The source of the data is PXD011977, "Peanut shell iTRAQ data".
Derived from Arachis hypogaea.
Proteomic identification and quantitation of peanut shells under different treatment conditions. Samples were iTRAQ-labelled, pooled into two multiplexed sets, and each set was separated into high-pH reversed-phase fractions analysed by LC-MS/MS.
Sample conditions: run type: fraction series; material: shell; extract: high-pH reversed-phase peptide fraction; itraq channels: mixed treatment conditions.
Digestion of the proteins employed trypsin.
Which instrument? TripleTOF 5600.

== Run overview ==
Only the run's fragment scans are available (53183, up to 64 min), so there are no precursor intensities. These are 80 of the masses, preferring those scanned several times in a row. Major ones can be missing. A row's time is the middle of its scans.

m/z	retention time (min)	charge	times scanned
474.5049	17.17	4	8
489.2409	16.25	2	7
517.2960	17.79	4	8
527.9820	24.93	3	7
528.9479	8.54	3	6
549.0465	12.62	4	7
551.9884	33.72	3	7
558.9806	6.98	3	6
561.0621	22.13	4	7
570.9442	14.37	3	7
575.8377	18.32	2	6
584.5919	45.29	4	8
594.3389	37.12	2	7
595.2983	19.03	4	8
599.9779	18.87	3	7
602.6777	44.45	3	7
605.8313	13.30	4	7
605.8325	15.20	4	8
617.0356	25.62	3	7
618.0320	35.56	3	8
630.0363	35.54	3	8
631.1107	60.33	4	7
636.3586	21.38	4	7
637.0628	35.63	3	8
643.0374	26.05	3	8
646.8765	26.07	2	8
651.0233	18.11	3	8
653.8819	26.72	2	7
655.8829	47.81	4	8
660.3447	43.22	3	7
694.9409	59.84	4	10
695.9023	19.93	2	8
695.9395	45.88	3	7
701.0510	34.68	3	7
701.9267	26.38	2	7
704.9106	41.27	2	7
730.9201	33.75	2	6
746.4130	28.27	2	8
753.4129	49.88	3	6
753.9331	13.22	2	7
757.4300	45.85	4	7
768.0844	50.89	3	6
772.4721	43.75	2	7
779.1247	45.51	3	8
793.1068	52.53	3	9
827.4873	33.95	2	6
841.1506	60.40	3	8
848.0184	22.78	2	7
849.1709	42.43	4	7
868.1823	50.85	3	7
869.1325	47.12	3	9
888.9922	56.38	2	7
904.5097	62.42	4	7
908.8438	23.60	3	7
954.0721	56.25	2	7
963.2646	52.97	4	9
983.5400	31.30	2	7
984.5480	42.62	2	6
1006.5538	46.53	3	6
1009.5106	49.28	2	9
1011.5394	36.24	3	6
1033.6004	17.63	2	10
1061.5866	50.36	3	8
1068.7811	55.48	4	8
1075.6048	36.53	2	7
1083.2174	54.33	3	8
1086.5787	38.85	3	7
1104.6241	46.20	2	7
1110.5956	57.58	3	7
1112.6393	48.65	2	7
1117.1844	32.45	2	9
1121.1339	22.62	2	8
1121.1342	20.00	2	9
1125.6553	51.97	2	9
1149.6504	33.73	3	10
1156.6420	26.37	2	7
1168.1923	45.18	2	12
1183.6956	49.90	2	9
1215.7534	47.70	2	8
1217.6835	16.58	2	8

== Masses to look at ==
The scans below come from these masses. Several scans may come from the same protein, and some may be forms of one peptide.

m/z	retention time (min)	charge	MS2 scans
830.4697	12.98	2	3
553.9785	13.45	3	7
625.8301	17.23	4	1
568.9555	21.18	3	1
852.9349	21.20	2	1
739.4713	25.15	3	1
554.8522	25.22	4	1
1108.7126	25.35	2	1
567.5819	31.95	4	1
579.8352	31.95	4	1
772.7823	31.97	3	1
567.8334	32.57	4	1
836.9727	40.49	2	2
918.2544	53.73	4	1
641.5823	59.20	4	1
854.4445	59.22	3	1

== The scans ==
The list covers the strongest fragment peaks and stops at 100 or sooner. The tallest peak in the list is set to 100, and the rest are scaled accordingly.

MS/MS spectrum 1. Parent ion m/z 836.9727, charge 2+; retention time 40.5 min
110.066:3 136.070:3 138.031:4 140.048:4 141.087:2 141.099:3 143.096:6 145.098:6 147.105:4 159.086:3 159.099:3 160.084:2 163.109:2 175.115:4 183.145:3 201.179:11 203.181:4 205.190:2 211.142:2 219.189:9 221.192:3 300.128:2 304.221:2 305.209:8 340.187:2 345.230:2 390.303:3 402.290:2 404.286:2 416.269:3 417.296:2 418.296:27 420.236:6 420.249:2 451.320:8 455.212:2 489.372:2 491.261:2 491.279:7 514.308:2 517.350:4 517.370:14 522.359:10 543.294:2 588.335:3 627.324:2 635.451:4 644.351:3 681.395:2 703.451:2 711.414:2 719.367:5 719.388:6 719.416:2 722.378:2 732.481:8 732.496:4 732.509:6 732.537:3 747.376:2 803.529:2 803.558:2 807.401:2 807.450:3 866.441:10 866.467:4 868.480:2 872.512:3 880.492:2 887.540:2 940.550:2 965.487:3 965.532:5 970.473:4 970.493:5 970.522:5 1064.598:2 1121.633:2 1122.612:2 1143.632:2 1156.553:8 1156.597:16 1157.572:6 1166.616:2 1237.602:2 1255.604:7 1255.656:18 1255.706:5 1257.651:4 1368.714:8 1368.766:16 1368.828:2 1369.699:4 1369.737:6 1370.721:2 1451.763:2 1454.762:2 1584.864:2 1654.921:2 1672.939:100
Explained peaks:
- y3, 345.230
- y4, 416.269
- y6, 644.351
- y7, 807.401
- y8, 970.473
- y9, 1156.553
- y10, 1255.604
- b1, 418.296
- b2, 517.370
- b3, 703.451
- b6, 1143.632
- b7, 1257.651
- y6-NH3, 627.324
- a1, 390.303
- a2, 489.372
Best hit: [+304.2054]-LVWYYNNALGR, probability 99%
From: Uncharacterized protein (Ahy_B03g067675, A0A445A7Q0)

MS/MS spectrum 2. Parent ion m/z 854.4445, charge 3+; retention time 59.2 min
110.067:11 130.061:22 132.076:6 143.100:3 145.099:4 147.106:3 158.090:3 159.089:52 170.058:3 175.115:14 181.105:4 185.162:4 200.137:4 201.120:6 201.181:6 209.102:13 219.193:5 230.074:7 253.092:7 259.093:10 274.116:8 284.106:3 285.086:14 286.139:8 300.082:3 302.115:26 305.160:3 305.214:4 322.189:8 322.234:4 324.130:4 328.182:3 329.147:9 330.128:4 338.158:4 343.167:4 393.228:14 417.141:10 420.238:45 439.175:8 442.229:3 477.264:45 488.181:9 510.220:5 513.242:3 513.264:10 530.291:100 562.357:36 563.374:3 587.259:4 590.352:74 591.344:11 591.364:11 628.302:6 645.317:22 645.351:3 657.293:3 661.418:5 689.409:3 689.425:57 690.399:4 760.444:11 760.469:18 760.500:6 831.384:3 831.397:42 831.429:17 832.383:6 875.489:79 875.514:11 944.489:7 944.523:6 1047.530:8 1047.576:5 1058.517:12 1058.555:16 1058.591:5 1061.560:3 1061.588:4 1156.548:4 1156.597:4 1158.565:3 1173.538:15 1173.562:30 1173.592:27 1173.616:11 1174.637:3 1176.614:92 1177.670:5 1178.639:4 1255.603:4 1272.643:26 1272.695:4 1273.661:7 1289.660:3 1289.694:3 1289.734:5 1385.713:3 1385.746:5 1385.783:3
Explained peaks:
- y2, 322.189
- y3, 393.228
- y4, 530.291
- y5, 645.317
- y6, 831.384
- y7, 944.489
- y8, 1058.517
- y9, 1173.538
- y10, 1272.643
- y11, 1385.713
- b1, 420.238
- b2, 477.264
- b3, 590.352
- b4, 689.409
- b5, 760.444
- b6, 875.489
- b7, 1061.560
- b8, 1176.614
- b9, 1289.660
- y1-NH3, 158.090
- y2-NH3, 305.160
- y4-NH3, 513.264
- y10-NH3, 1255.603
- y10-NH3++, 628.302
- b8-H2O, 1158.565
- a3, 562.357
- a4, 661.418
- VAD internal, 286.139
- DHA internal, 324.130
- VDN internal, 329.147
- DWD internal, 417.141
- WDH internal, 439.175
- IVDN internal, 442.229
- ADWD internal, 488.181
- whole tag, 305.214
Best hit: [+304.2054]-DGIVADWDIVDNIWDHAFR, probability 99%
From: Actin-related protein 4 (Ahy_B09g095325, A0A444XDK0)

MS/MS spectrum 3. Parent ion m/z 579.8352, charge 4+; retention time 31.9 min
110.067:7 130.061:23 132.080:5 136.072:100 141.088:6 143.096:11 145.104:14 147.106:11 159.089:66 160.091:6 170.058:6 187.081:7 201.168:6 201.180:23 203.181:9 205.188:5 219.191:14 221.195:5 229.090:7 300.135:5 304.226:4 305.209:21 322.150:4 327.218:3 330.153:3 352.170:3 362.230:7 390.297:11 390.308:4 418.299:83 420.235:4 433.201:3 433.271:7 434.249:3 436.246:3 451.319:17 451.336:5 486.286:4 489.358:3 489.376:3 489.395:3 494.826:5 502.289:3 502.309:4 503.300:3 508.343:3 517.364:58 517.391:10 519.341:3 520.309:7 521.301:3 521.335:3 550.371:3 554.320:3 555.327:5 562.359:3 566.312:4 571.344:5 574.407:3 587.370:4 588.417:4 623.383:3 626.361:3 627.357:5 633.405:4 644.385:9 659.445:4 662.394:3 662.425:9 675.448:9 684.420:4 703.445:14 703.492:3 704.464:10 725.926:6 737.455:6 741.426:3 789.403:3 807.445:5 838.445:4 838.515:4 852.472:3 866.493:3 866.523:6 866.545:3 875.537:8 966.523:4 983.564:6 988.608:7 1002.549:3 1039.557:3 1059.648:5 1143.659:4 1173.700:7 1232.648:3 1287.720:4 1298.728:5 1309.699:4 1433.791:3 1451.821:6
Compared with scan 1, the neutral mass is about 643.38 Da heavier. The peaks in common include that scan's b1, b2 and b3. Shifted by that mass: that scan's y3 to 988.608 (y6 here), y4 to 1059.648 (y7 here), y6 to 1287.720 (y9 here).
Explained peaks:
- y1, 451.319
- y3, 662.425
- y5, 875.537
- y6, 988.608
- y7, 1059.648
- y8, 1173.700
- y9, 1287.720
- y9++, 644.385
- y11++, 807.445
- b1, 418.299
- b2, 517.364
- b3, 703.445
- b4, 866.523
- y10-NH3, 1433.791
- a1, 390.297
- a2, 489.376
- a3, 675.448
- a4, 838.515
- W immonium, 159.089
- W immonium isotope, 160.091
Best hit: [+304.2054]-LVWYYNNALGRPNK[+304.2054], probability 99%
From: Uncharacterized protein (Ahy_B03g067675, A0A445A7Q0)

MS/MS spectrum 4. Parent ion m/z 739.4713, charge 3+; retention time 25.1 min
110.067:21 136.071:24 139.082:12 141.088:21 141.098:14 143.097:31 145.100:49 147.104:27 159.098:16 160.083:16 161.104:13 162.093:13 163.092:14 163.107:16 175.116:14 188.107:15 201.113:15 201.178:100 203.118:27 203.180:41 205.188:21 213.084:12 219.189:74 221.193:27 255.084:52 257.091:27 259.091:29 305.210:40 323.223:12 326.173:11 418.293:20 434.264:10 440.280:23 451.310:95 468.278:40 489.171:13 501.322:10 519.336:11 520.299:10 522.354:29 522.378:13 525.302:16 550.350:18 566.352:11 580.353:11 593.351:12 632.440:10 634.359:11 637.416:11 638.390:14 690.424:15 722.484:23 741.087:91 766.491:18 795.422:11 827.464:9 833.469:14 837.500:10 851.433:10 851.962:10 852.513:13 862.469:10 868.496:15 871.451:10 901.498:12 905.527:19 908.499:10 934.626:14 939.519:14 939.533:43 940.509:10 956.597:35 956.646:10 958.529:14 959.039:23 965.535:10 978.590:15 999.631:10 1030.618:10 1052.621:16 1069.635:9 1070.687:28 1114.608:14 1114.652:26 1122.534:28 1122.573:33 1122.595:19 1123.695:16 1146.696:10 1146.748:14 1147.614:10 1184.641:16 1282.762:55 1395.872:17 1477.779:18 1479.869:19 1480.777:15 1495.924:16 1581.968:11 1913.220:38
Explained peaks:
- y1, 451.310
- y2, 522.354
- y4, 722.484
- y6, 934.626
- y8, 1146.696
- b1, 468.278
- b2, 525.302
- b3, 638.390
- b4, 1070.687
- b6, 1282.762
- b7, 1395.872
- b9, 1581.968
- a1, 440.280
Best hit: [+304.2054]-YGIK[+304.2054]PDLVSLAK[+304.2054], probability 99%
From: Uncharacterized protein (Ahy_B03g067675, A0A445A7Q0)

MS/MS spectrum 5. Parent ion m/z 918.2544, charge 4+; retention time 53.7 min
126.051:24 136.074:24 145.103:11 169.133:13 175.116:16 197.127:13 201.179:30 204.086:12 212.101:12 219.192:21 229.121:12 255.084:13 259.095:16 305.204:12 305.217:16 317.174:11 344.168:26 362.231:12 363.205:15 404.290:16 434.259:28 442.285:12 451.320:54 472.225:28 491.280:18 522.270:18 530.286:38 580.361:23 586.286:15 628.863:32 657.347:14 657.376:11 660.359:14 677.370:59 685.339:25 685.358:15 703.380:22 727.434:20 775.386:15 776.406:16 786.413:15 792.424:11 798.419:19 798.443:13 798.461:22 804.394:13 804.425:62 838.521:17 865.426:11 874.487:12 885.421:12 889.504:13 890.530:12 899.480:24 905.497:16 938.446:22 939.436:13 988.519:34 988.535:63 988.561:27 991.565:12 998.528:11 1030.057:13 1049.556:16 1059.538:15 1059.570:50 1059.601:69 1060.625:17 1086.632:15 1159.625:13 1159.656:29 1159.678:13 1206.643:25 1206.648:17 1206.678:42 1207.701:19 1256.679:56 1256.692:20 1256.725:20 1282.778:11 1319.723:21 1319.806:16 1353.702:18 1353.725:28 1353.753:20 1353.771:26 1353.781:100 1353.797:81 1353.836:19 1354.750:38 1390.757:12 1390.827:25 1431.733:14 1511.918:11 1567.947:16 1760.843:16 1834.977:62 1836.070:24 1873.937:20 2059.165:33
Explained peaks:
- y1, 451.320
- y2, 580.361
- y3, 727.434
- y7, 1159.625
- y8, 1256.679
- y9, 1353.725
- y9++, 677.370
- b1, 434.259
- b2, 491.280
- b5, 804.394
- b7, 988.519
- b8, 1059.570
- b9, 1206.643
- b10, 1319.723
- b11, 1390.757
- b4-H2O, 685.339
- b6-H2O, 899.480
- PVM[+15.9949] internal, 344.168
- PPPA internal, 363.205
- PVM[+15.9949]GA internal, 472.225
- Y immonium, 136.074
Best hit: [+304.2054]-EGPDTIAAFIAEPVM[+15.9949]GAGGVIPPPATYFEK[+304.2054], probability 90%
From: Uncharacterized protein (Ahy_B03g067675, A0A445A7Q0)

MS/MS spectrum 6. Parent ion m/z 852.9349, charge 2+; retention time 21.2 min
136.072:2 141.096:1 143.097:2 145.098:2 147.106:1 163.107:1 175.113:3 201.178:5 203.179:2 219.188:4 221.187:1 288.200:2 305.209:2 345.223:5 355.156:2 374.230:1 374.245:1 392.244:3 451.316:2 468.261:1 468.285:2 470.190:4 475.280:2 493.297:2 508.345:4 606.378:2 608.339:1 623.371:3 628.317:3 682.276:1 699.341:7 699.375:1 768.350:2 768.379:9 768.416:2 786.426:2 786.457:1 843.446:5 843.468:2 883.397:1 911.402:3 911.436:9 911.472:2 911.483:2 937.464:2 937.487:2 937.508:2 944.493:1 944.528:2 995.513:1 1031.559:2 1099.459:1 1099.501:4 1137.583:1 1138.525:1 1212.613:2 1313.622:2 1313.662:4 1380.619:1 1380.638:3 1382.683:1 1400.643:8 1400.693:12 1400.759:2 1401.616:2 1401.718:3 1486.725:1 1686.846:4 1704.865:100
Explained peaks:
- y2, 288.200
- y3, 345.223
- y6, 768.379
- y7, 883.397
- y9, 1099.459
- y11, 1313.622
- b1, 392.244
- b2, 493.297
- b3, 606.378
- b6, 937.487
- b2-H2O, 475.280
Best hit: [+304.2054]-STISEDMYEGIR, probability 90%
From: 3-hydroxyisobutyryl-CoA hydrolase (Ahy_A10g050669, A0A445BA00)
Probably mixed in: [+304.2054]-YC[+57.0215]APDPEQDFSTGYDGK[+304.2054]/3 at m/z 853.42, with y1 451.316, y3 623.371, b3 699.341, y4 786.426, y5 843.446, y6 944.493

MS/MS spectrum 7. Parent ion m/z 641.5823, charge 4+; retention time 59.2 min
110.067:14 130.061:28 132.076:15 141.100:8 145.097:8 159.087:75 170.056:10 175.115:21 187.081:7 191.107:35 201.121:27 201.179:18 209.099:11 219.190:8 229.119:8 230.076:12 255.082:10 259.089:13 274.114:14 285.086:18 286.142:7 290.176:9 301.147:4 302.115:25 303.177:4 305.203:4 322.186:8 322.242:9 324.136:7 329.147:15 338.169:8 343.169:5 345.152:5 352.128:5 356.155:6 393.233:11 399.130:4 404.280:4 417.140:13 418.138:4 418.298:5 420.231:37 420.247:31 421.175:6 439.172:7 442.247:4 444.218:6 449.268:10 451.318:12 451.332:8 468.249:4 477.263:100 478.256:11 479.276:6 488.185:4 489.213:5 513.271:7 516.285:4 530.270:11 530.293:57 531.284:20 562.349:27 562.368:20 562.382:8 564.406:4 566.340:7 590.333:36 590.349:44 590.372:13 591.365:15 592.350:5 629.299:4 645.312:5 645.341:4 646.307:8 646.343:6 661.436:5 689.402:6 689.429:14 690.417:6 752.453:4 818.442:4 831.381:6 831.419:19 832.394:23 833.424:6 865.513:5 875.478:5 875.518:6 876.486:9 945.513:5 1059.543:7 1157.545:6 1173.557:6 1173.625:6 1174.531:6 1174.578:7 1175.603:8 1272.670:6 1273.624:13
Explained peaks:
- y2, 322.186
- y4, 530.293
- y5, 645.312
- y6, 831.381
- y9, 1173.557
- b1, 420.247
- b2, 477.263
- b3, 590.349
- b4, 689.402
- b6, 875.478
- a2, 449.268
- a3, 562.349
- VAD internal, 286.142
- VDN internal, 329.147
- DWD internal, 417.140
- WDH internal, 439.172
- b6 isotope, 876.486
Best hit: [+304.2054]-DGIVADWDIVDNIWDHAFR isolated at M+2, probability 60%; alternatively [+304.2054]-DGIVADWDIVDN[+0.9840]IWDHAFR isolated at M+1, probability 40%
Deamidation and a 13C precursor both add about 1 Da.
From: Actin-related protein 4 (Ahy_B09g095325, A0A444XDK0)

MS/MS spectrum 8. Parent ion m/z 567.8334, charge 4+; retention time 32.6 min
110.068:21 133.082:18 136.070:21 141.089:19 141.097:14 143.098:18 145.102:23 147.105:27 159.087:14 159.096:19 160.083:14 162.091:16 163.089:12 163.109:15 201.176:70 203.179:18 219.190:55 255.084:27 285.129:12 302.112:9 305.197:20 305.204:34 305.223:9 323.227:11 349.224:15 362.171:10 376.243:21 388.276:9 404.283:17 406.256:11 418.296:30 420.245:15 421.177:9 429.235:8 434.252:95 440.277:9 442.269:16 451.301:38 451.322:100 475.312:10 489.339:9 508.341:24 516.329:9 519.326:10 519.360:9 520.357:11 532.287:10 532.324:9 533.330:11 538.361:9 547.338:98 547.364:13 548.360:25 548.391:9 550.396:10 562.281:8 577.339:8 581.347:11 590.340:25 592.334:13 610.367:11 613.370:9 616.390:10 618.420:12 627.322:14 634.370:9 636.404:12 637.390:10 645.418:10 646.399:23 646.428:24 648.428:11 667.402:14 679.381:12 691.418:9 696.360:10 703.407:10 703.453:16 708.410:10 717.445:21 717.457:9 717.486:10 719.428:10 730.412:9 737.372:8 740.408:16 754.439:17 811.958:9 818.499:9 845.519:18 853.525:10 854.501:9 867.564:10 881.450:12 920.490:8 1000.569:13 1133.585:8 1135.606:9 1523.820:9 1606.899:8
Explained peaks:
- y1, 451.322
- y3, 667.402
- y4, 754.439
- y6, 1000.569
- y11++, 740.408
- b1, 434.252
- b2, 547.338
- b3, 646.399
- b4, 717.445
- b6, 845.519
- b10++, 634.370
- a1, 406.256
- a3, 618.420
Best hit: [+304.2054]-ELVAAGLATHFVSSEK[+304.2054] isolated at M+1, probability 99%
From: 3-hydroxyisobutyryl-CoA hydrolase (Ahy_A10g050669, A0A445BA00)

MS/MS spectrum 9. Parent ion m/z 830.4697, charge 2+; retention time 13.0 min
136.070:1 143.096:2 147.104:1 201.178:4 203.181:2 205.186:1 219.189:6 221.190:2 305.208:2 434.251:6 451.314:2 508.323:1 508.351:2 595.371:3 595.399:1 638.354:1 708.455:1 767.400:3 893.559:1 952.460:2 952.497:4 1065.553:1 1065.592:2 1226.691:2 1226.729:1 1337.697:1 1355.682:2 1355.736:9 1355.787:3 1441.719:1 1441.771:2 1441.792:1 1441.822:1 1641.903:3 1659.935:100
Explained peaks:
- y1, 451.314
- y3, 595.371
- y4, 708.455
- y9, 1226.691
- b1, 434.251
- b3, 638.354
- b4, 767.400
- b6, 952.460
- b7, 1065.553
Best hit: [+304.2054]-EGFEGQISGK[+304.2054], probability 90%
From: Proteasome alpha-type subunits domain-containing protein (Ahy_A07g036828, A0A445CH21)

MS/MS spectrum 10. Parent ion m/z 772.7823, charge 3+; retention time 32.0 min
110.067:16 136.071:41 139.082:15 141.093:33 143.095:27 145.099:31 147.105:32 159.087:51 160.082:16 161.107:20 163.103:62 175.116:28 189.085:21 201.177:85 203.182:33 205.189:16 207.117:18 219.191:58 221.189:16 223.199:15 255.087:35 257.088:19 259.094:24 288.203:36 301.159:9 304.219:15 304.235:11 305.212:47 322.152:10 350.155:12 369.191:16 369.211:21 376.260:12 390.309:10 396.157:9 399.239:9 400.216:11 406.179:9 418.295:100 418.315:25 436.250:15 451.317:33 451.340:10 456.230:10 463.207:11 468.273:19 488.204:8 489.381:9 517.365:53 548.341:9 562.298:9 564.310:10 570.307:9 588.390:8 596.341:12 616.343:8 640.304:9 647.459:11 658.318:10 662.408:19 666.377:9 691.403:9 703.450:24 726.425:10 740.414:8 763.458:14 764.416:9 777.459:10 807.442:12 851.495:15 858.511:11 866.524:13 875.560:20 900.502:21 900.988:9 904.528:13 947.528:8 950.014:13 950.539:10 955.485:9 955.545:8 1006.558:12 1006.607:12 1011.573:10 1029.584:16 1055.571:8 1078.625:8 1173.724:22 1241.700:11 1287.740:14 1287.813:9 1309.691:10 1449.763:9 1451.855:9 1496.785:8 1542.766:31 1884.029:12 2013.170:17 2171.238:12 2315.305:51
Same neutral mass as scan 3, at another charge and at about the same time. Recurring here: scan 3's b1, b2, b3, b4, y1, y8, y9 and y11++.
Explained peaks:
- y1, 451.317
- y3, 662.408
- y8, 1173.724
- y9, 1287.740
- y11++, 807.442
- y13++, 950.014
- b1, 418.295
- b2, 517.365
- b3, 703.450
- b4, 866.524
- b5, 1029.584
- y2-NH3, 548.341
- y5-NH3, 858.511
- b5-H2O, 1011.573
- a1, 390.309
- whole tag, 305.212
Best hit: [+304.2054]-LVWYYNNALGRPNK[+304.2054], probability 99%
From: Uncharacterized protein (Ahy_B03g067675, A0A445A7Q0)

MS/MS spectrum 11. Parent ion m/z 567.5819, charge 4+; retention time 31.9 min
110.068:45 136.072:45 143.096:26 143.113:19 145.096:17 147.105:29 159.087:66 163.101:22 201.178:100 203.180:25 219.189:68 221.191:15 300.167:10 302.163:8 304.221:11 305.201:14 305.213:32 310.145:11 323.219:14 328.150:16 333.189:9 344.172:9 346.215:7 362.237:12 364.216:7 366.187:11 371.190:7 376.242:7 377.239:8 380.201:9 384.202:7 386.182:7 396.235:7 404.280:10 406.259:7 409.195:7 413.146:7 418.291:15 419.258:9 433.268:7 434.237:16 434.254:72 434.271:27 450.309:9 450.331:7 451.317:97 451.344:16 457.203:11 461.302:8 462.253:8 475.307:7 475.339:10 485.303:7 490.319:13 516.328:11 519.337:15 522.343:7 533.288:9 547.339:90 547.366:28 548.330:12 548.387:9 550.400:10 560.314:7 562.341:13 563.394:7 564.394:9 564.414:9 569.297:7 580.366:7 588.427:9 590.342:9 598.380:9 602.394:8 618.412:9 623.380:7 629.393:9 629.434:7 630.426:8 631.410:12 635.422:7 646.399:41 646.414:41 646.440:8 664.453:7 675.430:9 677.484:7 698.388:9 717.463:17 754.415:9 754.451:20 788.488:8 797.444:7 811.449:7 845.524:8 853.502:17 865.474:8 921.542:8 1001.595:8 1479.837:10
Explained peaks:
- y1, 451.317
- y2, 580.366
- y4, 754.415
- y5, 853.502
- y11, 1479.837
- y13++, 811.449
- b1, 434.254
- b2, 547.339
- b3, 646.414
- b5, 788.488
- b6, 845.524
- y2-H2O, 562.341
- y7-H2O++, 560.314
- a1, 406.259
- a2, 519.337
- a3, 618.412
- HFV internal, 384.202
- THF internal, 386.182
- H immonium, 110.068
- whole tag, 305.213
Best hit: [+304.2054]-ELVAAGLATHFVSSEK[+304.2054], probability 99%
From: 3-hydroxyisobutyryl-CoA hydrolase (Ahy_A10g050669, A0A445BA00)

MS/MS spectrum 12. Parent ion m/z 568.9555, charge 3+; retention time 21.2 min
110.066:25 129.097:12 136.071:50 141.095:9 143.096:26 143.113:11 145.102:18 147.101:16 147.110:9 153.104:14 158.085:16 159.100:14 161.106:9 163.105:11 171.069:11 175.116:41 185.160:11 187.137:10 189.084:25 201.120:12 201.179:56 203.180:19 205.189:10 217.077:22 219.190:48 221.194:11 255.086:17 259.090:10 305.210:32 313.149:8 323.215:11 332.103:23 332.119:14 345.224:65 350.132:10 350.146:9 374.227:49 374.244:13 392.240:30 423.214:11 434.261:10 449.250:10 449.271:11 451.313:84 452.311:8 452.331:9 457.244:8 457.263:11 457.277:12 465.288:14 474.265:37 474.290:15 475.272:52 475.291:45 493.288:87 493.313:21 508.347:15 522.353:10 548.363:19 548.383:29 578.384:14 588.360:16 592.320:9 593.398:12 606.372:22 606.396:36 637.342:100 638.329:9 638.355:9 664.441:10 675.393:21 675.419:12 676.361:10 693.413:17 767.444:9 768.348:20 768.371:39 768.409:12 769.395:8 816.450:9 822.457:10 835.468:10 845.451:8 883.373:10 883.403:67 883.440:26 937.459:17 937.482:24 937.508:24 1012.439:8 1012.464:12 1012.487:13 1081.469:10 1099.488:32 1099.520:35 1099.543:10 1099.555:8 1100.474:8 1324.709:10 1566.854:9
Same neutral mass as scan 6, in a different charge state and at about the same time. Recurring here: scan 6's b1, b2, b3, b6, y3, y6 and y7.
Explained peaks:
- y1, 175.116
- y3, 345.224
- y4, 474.265
- y5, 637.342
- y6, 768.371
- y7, 883.403
- y8, 1012.439
- y9, 1099.488
- b1, 392.240
- b2, 493.288
- b3, 606.372
- b4, 693.413
- b5, 822.457
- b6, 937.482
- y4-NH3, 457.244
- y9-H2O, 1081.469
- b2-H2O, 475.291
- b3-H2O, 588.360
- b4-H2O, 675.393
- a2, 465.288
- a3, 578.384
- YEG internal, 350.132
- whole tag, 305.210
Best hit: [+304.2054]-STISEDMYEGIR, probability 99%
From: 3-hydroxyisobutyryl-CoA hydrolase (Ahy_A10g050669, A0A445BA00)

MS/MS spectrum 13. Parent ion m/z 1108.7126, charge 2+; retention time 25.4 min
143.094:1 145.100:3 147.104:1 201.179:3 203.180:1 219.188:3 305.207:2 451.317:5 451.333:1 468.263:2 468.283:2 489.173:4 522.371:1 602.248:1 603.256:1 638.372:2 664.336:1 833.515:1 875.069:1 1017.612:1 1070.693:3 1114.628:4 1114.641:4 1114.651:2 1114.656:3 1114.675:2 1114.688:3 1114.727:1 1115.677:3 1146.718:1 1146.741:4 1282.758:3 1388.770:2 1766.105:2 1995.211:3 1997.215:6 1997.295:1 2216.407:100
Same neutral mass as scan 4, at another charge and at about the same time. Recurring here: scan 4's b1, b4, b6, y1 and y8.
Explained peaks:
- y1, 451.317
- y8, 1146.718
- y11++, 875.069
- b1, 468.283
- b3, 638.372
- b4, 1070.693
- b6, 1282.758
- b11, 1766.105
- precursor, 2216.407
Best hit: [+304.2054]-YGIK[+304.2054]PDLVSLAK[+304.2054], probability 90%
From: Uncharacterized protein (Ahy_B03g067675, A0A445A7Q0)

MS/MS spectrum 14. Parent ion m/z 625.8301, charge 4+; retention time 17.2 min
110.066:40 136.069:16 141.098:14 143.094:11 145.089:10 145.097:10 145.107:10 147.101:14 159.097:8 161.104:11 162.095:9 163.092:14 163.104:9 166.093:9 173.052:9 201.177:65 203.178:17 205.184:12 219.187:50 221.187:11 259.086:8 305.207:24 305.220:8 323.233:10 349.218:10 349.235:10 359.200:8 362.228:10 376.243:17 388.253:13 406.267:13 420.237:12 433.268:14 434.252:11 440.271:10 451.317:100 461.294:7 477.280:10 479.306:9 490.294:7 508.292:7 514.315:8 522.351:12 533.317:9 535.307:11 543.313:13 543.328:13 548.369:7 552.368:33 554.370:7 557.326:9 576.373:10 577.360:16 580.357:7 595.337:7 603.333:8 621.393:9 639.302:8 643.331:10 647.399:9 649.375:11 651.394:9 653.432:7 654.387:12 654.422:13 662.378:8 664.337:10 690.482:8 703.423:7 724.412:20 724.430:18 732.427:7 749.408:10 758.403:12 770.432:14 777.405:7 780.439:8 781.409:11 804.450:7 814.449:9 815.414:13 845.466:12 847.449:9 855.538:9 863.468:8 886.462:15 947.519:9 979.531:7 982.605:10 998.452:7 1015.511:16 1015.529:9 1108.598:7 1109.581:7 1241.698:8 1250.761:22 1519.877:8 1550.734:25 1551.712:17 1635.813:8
Explained peaks:
- y1, 451.317
- y2, 552.368
- y4, 724.412
- y7++, 533.317
- b1, 406.267
- b5, 758.403
- b7, 886.462
- b8, 1015.511
- b10++, 639.302
- y3-H2O, 649.375
- b4-H2O, 603.333
Best hit: [+304.2054]-TGGTHGAEFDGTDLIGN[+0.9840]TK[+304.2054], probability 95%
From: SEC1 family transport protein SLY1 (Ahy_B03g062164, A0A444ZT86)

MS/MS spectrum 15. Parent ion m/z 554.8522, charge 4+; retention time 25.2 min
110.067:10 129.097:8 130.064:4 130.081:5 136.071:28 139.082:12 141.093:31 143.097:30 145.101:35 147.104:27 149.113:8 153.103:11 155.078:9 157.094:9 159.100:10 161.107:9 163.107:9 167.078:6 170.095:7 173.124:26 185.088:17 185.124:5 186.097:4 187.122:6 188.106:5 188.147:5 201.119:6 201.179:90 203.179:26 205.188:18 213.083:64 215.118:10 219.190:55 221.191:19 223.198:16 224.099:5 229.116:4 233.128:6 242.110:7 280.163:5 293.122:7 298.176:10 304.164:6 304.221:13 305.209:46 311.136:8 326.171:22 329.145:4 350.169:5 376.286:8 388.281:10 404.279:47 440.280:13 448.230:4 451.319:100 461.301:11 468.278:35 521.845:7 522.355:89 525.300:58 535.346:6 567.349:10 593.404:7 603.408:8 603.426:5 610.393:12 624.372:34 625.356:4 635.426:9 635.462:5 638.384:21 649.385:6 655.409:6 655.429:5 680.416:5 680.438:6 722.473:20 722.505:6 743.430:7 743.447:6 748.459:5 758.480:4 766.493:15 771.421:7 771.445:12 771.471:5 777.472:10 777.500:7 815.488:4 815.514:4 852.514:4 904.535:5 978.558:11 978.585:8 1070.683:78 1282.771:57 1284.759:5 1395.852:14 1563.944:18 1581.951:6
The same neutral mass as scan 4, in a different charge state and at about the same time. Shared peaks include scan 4's b3, b4, b6, b7, b9, y1, y2 and y4.
Explained peaks:
- y1, 451.319
- y2, 522.355
- y4, 722.473
- b1, 468.278
- b2, 525.300
- b3, 638.384
- b4, 1070.683
- b6, 1282.771
- b7, 1395.852
- b9, 1581.951
- b9-H2O, 1563.944
- a1, 440.280
- a3, 610.393
- PDL internal, 326.171
- PDLVSL internal, 625.356
Best hit: [+304.2054]-YGIK[+304.2054]PDLVSLAK[+304.2054], probability 99%
From: Uncharacterized protein (Ahy_B03g067675, A0A445A7Q0)

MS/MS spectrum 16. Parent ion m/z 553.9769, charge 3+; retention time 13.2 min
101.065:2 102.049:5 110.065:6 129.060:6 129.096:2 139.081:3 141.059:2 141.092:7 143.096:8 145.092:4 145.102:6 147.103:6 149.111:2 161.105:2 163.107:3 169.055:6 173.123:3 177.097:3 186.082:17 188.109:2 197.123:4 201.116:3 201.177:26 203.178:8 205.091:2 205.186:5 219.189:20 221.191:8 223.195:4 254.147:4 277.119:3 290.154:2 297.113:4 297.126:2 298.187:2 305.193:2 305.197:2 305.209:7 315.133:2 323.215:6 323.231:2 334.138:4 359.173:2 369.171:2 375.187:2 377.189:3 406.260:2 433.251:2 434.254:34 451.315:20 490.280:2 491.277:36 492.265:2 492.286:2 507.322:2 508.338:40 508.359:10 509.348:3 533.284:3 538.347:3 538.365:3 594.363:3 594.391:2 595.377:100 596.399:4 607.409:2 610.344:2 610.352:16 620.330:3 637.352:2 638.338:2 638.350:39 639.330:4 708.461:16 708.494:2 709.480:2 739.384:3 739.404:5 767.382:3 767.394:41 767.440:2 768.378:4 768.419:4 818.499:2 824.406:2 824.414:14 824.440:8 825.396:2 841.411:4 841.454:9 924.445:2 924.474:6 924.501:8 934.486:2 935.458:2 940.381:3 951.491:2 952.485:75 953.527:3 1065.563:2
Same neutral mass as scan 9, in a different charge state and at about the same time. Shared peaks include scan 9's b1, b3, b4, b7, y1, y3 and y4.
Explained peaks:
- y1, 451.315
- y2, 508.338
- y3, 595.377
- y3++, 298.187
- y4, 708.461
- b1, 434.254
- b2, 491.277
- b3, 638.350
- b4, 767.382
- b5, 824.406
- b6, 952.485
- b7, 1065.563
- y5-H2O, 818.499
- b3-H2O, 620.330
- b6-NH3, 935.458
- a1, 406.260
- a3, 610.352
- a6, 924.474
- FE internal, 277.119
- GFE internal, 334.138
Best hit: [+304.2054]-EGFEGQISGK[+304.2054], probability 99%
From: Proteasome alpha-type subunits domain-containing protein (Ahy_A07g036828, A0A445CH21)

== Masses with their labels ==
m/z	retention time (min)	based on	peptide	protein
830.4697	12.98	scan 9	[+304.2054]-EGFEGQISGK[+304.2054]	Proteasome alpha-type subunits domain-containing protein (A0A445CH21)
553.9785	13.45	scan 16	[+304.2054]-EGFEGQISGK[+304.2054]	Proteasome alpha-type subunits domain-containing protein (A0A445CH21)
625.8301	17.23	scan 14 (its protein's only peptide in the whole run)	[+304.2054]-TGGTHGAEFDGTDLIGN[+0.9840]TK[+304.2054]	SEC1 family transport protein SLY1 (A0A444ZT86) (rests on one peptide)
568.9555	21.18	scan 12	[+304.2054]-STISEDMYEGIR	3-hydroxyisobutyryl-CoA hydrolase (A0A445BA00)
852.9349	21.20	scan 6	[+304.2054]-STISEDMYEGIR	3-hydroxyisobutyryl-CoA hydrolase (A0A445BA00)
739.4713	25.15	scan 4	[+304.2054]-YGIK[+304.2054]PDLVSLAK[+304.2054]	Uncharacterized protein (A0A445A7Q0)
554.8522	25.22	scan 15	[+304.2054]-YGIK[+304.2054]PDLVSLAK[+304.2054]	Uncharacterized protein (A0A445A7Q0)
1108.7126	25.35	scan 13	[+304.2054]-YGIK[+304.2054]PDLVSLAK[+304.2054]	Uncharacterized protein (A0A445A7Q0)
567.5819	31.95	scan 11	[+304.2054]-ELVAAGLATHFVSSEK[+304.2054]	3-hydroxyisobutyryl-CoA hydrolase (A0A445BA00)
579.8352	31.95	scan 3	[+304.2054]-LVWYYNNALGRPNK[+304.2054]	Uncharacterized protein (A0A445A7Q0)
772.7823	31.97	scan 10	[+304.2054]-LVWYYNNALGRPNK[+304.2054]	Uncharacterized protein (A0A445A7Q0)
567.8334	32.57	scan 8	[+304.2054]-ELVAAGLATHFVSSEK[+304.2054] isolated at M+1	3-hydroxyisobutyryl-CoA hydrolase (A0A445BA00)
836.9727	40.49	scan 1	[+304.2054]-LVWYYNNALGR	Uncharacterized protein (A0A445A7Q0)
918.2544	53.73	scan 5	[+304.2054]-EGPDTIAAFIAEPVM[+15.9949]GAGGVIPPPATYFEK[+304.2054]	Uncharacterized protein (A0A445A7Q0)
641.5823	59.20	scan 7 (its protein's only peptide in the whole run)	[+304.2054]-DGIVADWDIVDNIWDHAFR isolated at M+2 (uncertain)	Actin-related protein 4 (A0A444XDK0) (rests on one peptide)
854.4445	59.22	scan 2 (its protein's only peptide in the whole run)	[+304.2054]-DGIVADWDIVDNIWDHAFR	Actin-related protein 4 (A0A444XDK0) (rests on one peptide)

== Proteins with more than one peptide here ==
- Scans 1, 3, 4, 5, 10, 13 and 15: 4 peptides of Uncharacterized protein (Ahy_B03g067675, A0A445A7Q0). These scans cover residues 235-248, 337-366 and 399-410 of its 615 residues.
- Scans 6, 8, 11 and 12: 2 peptides of 3-hydroxyisobutyryl-CoA hydrolase (Ahy_A10g050669, A0A445BA00). These scans cover residues 179-194 and 313-324 of its 385 residues.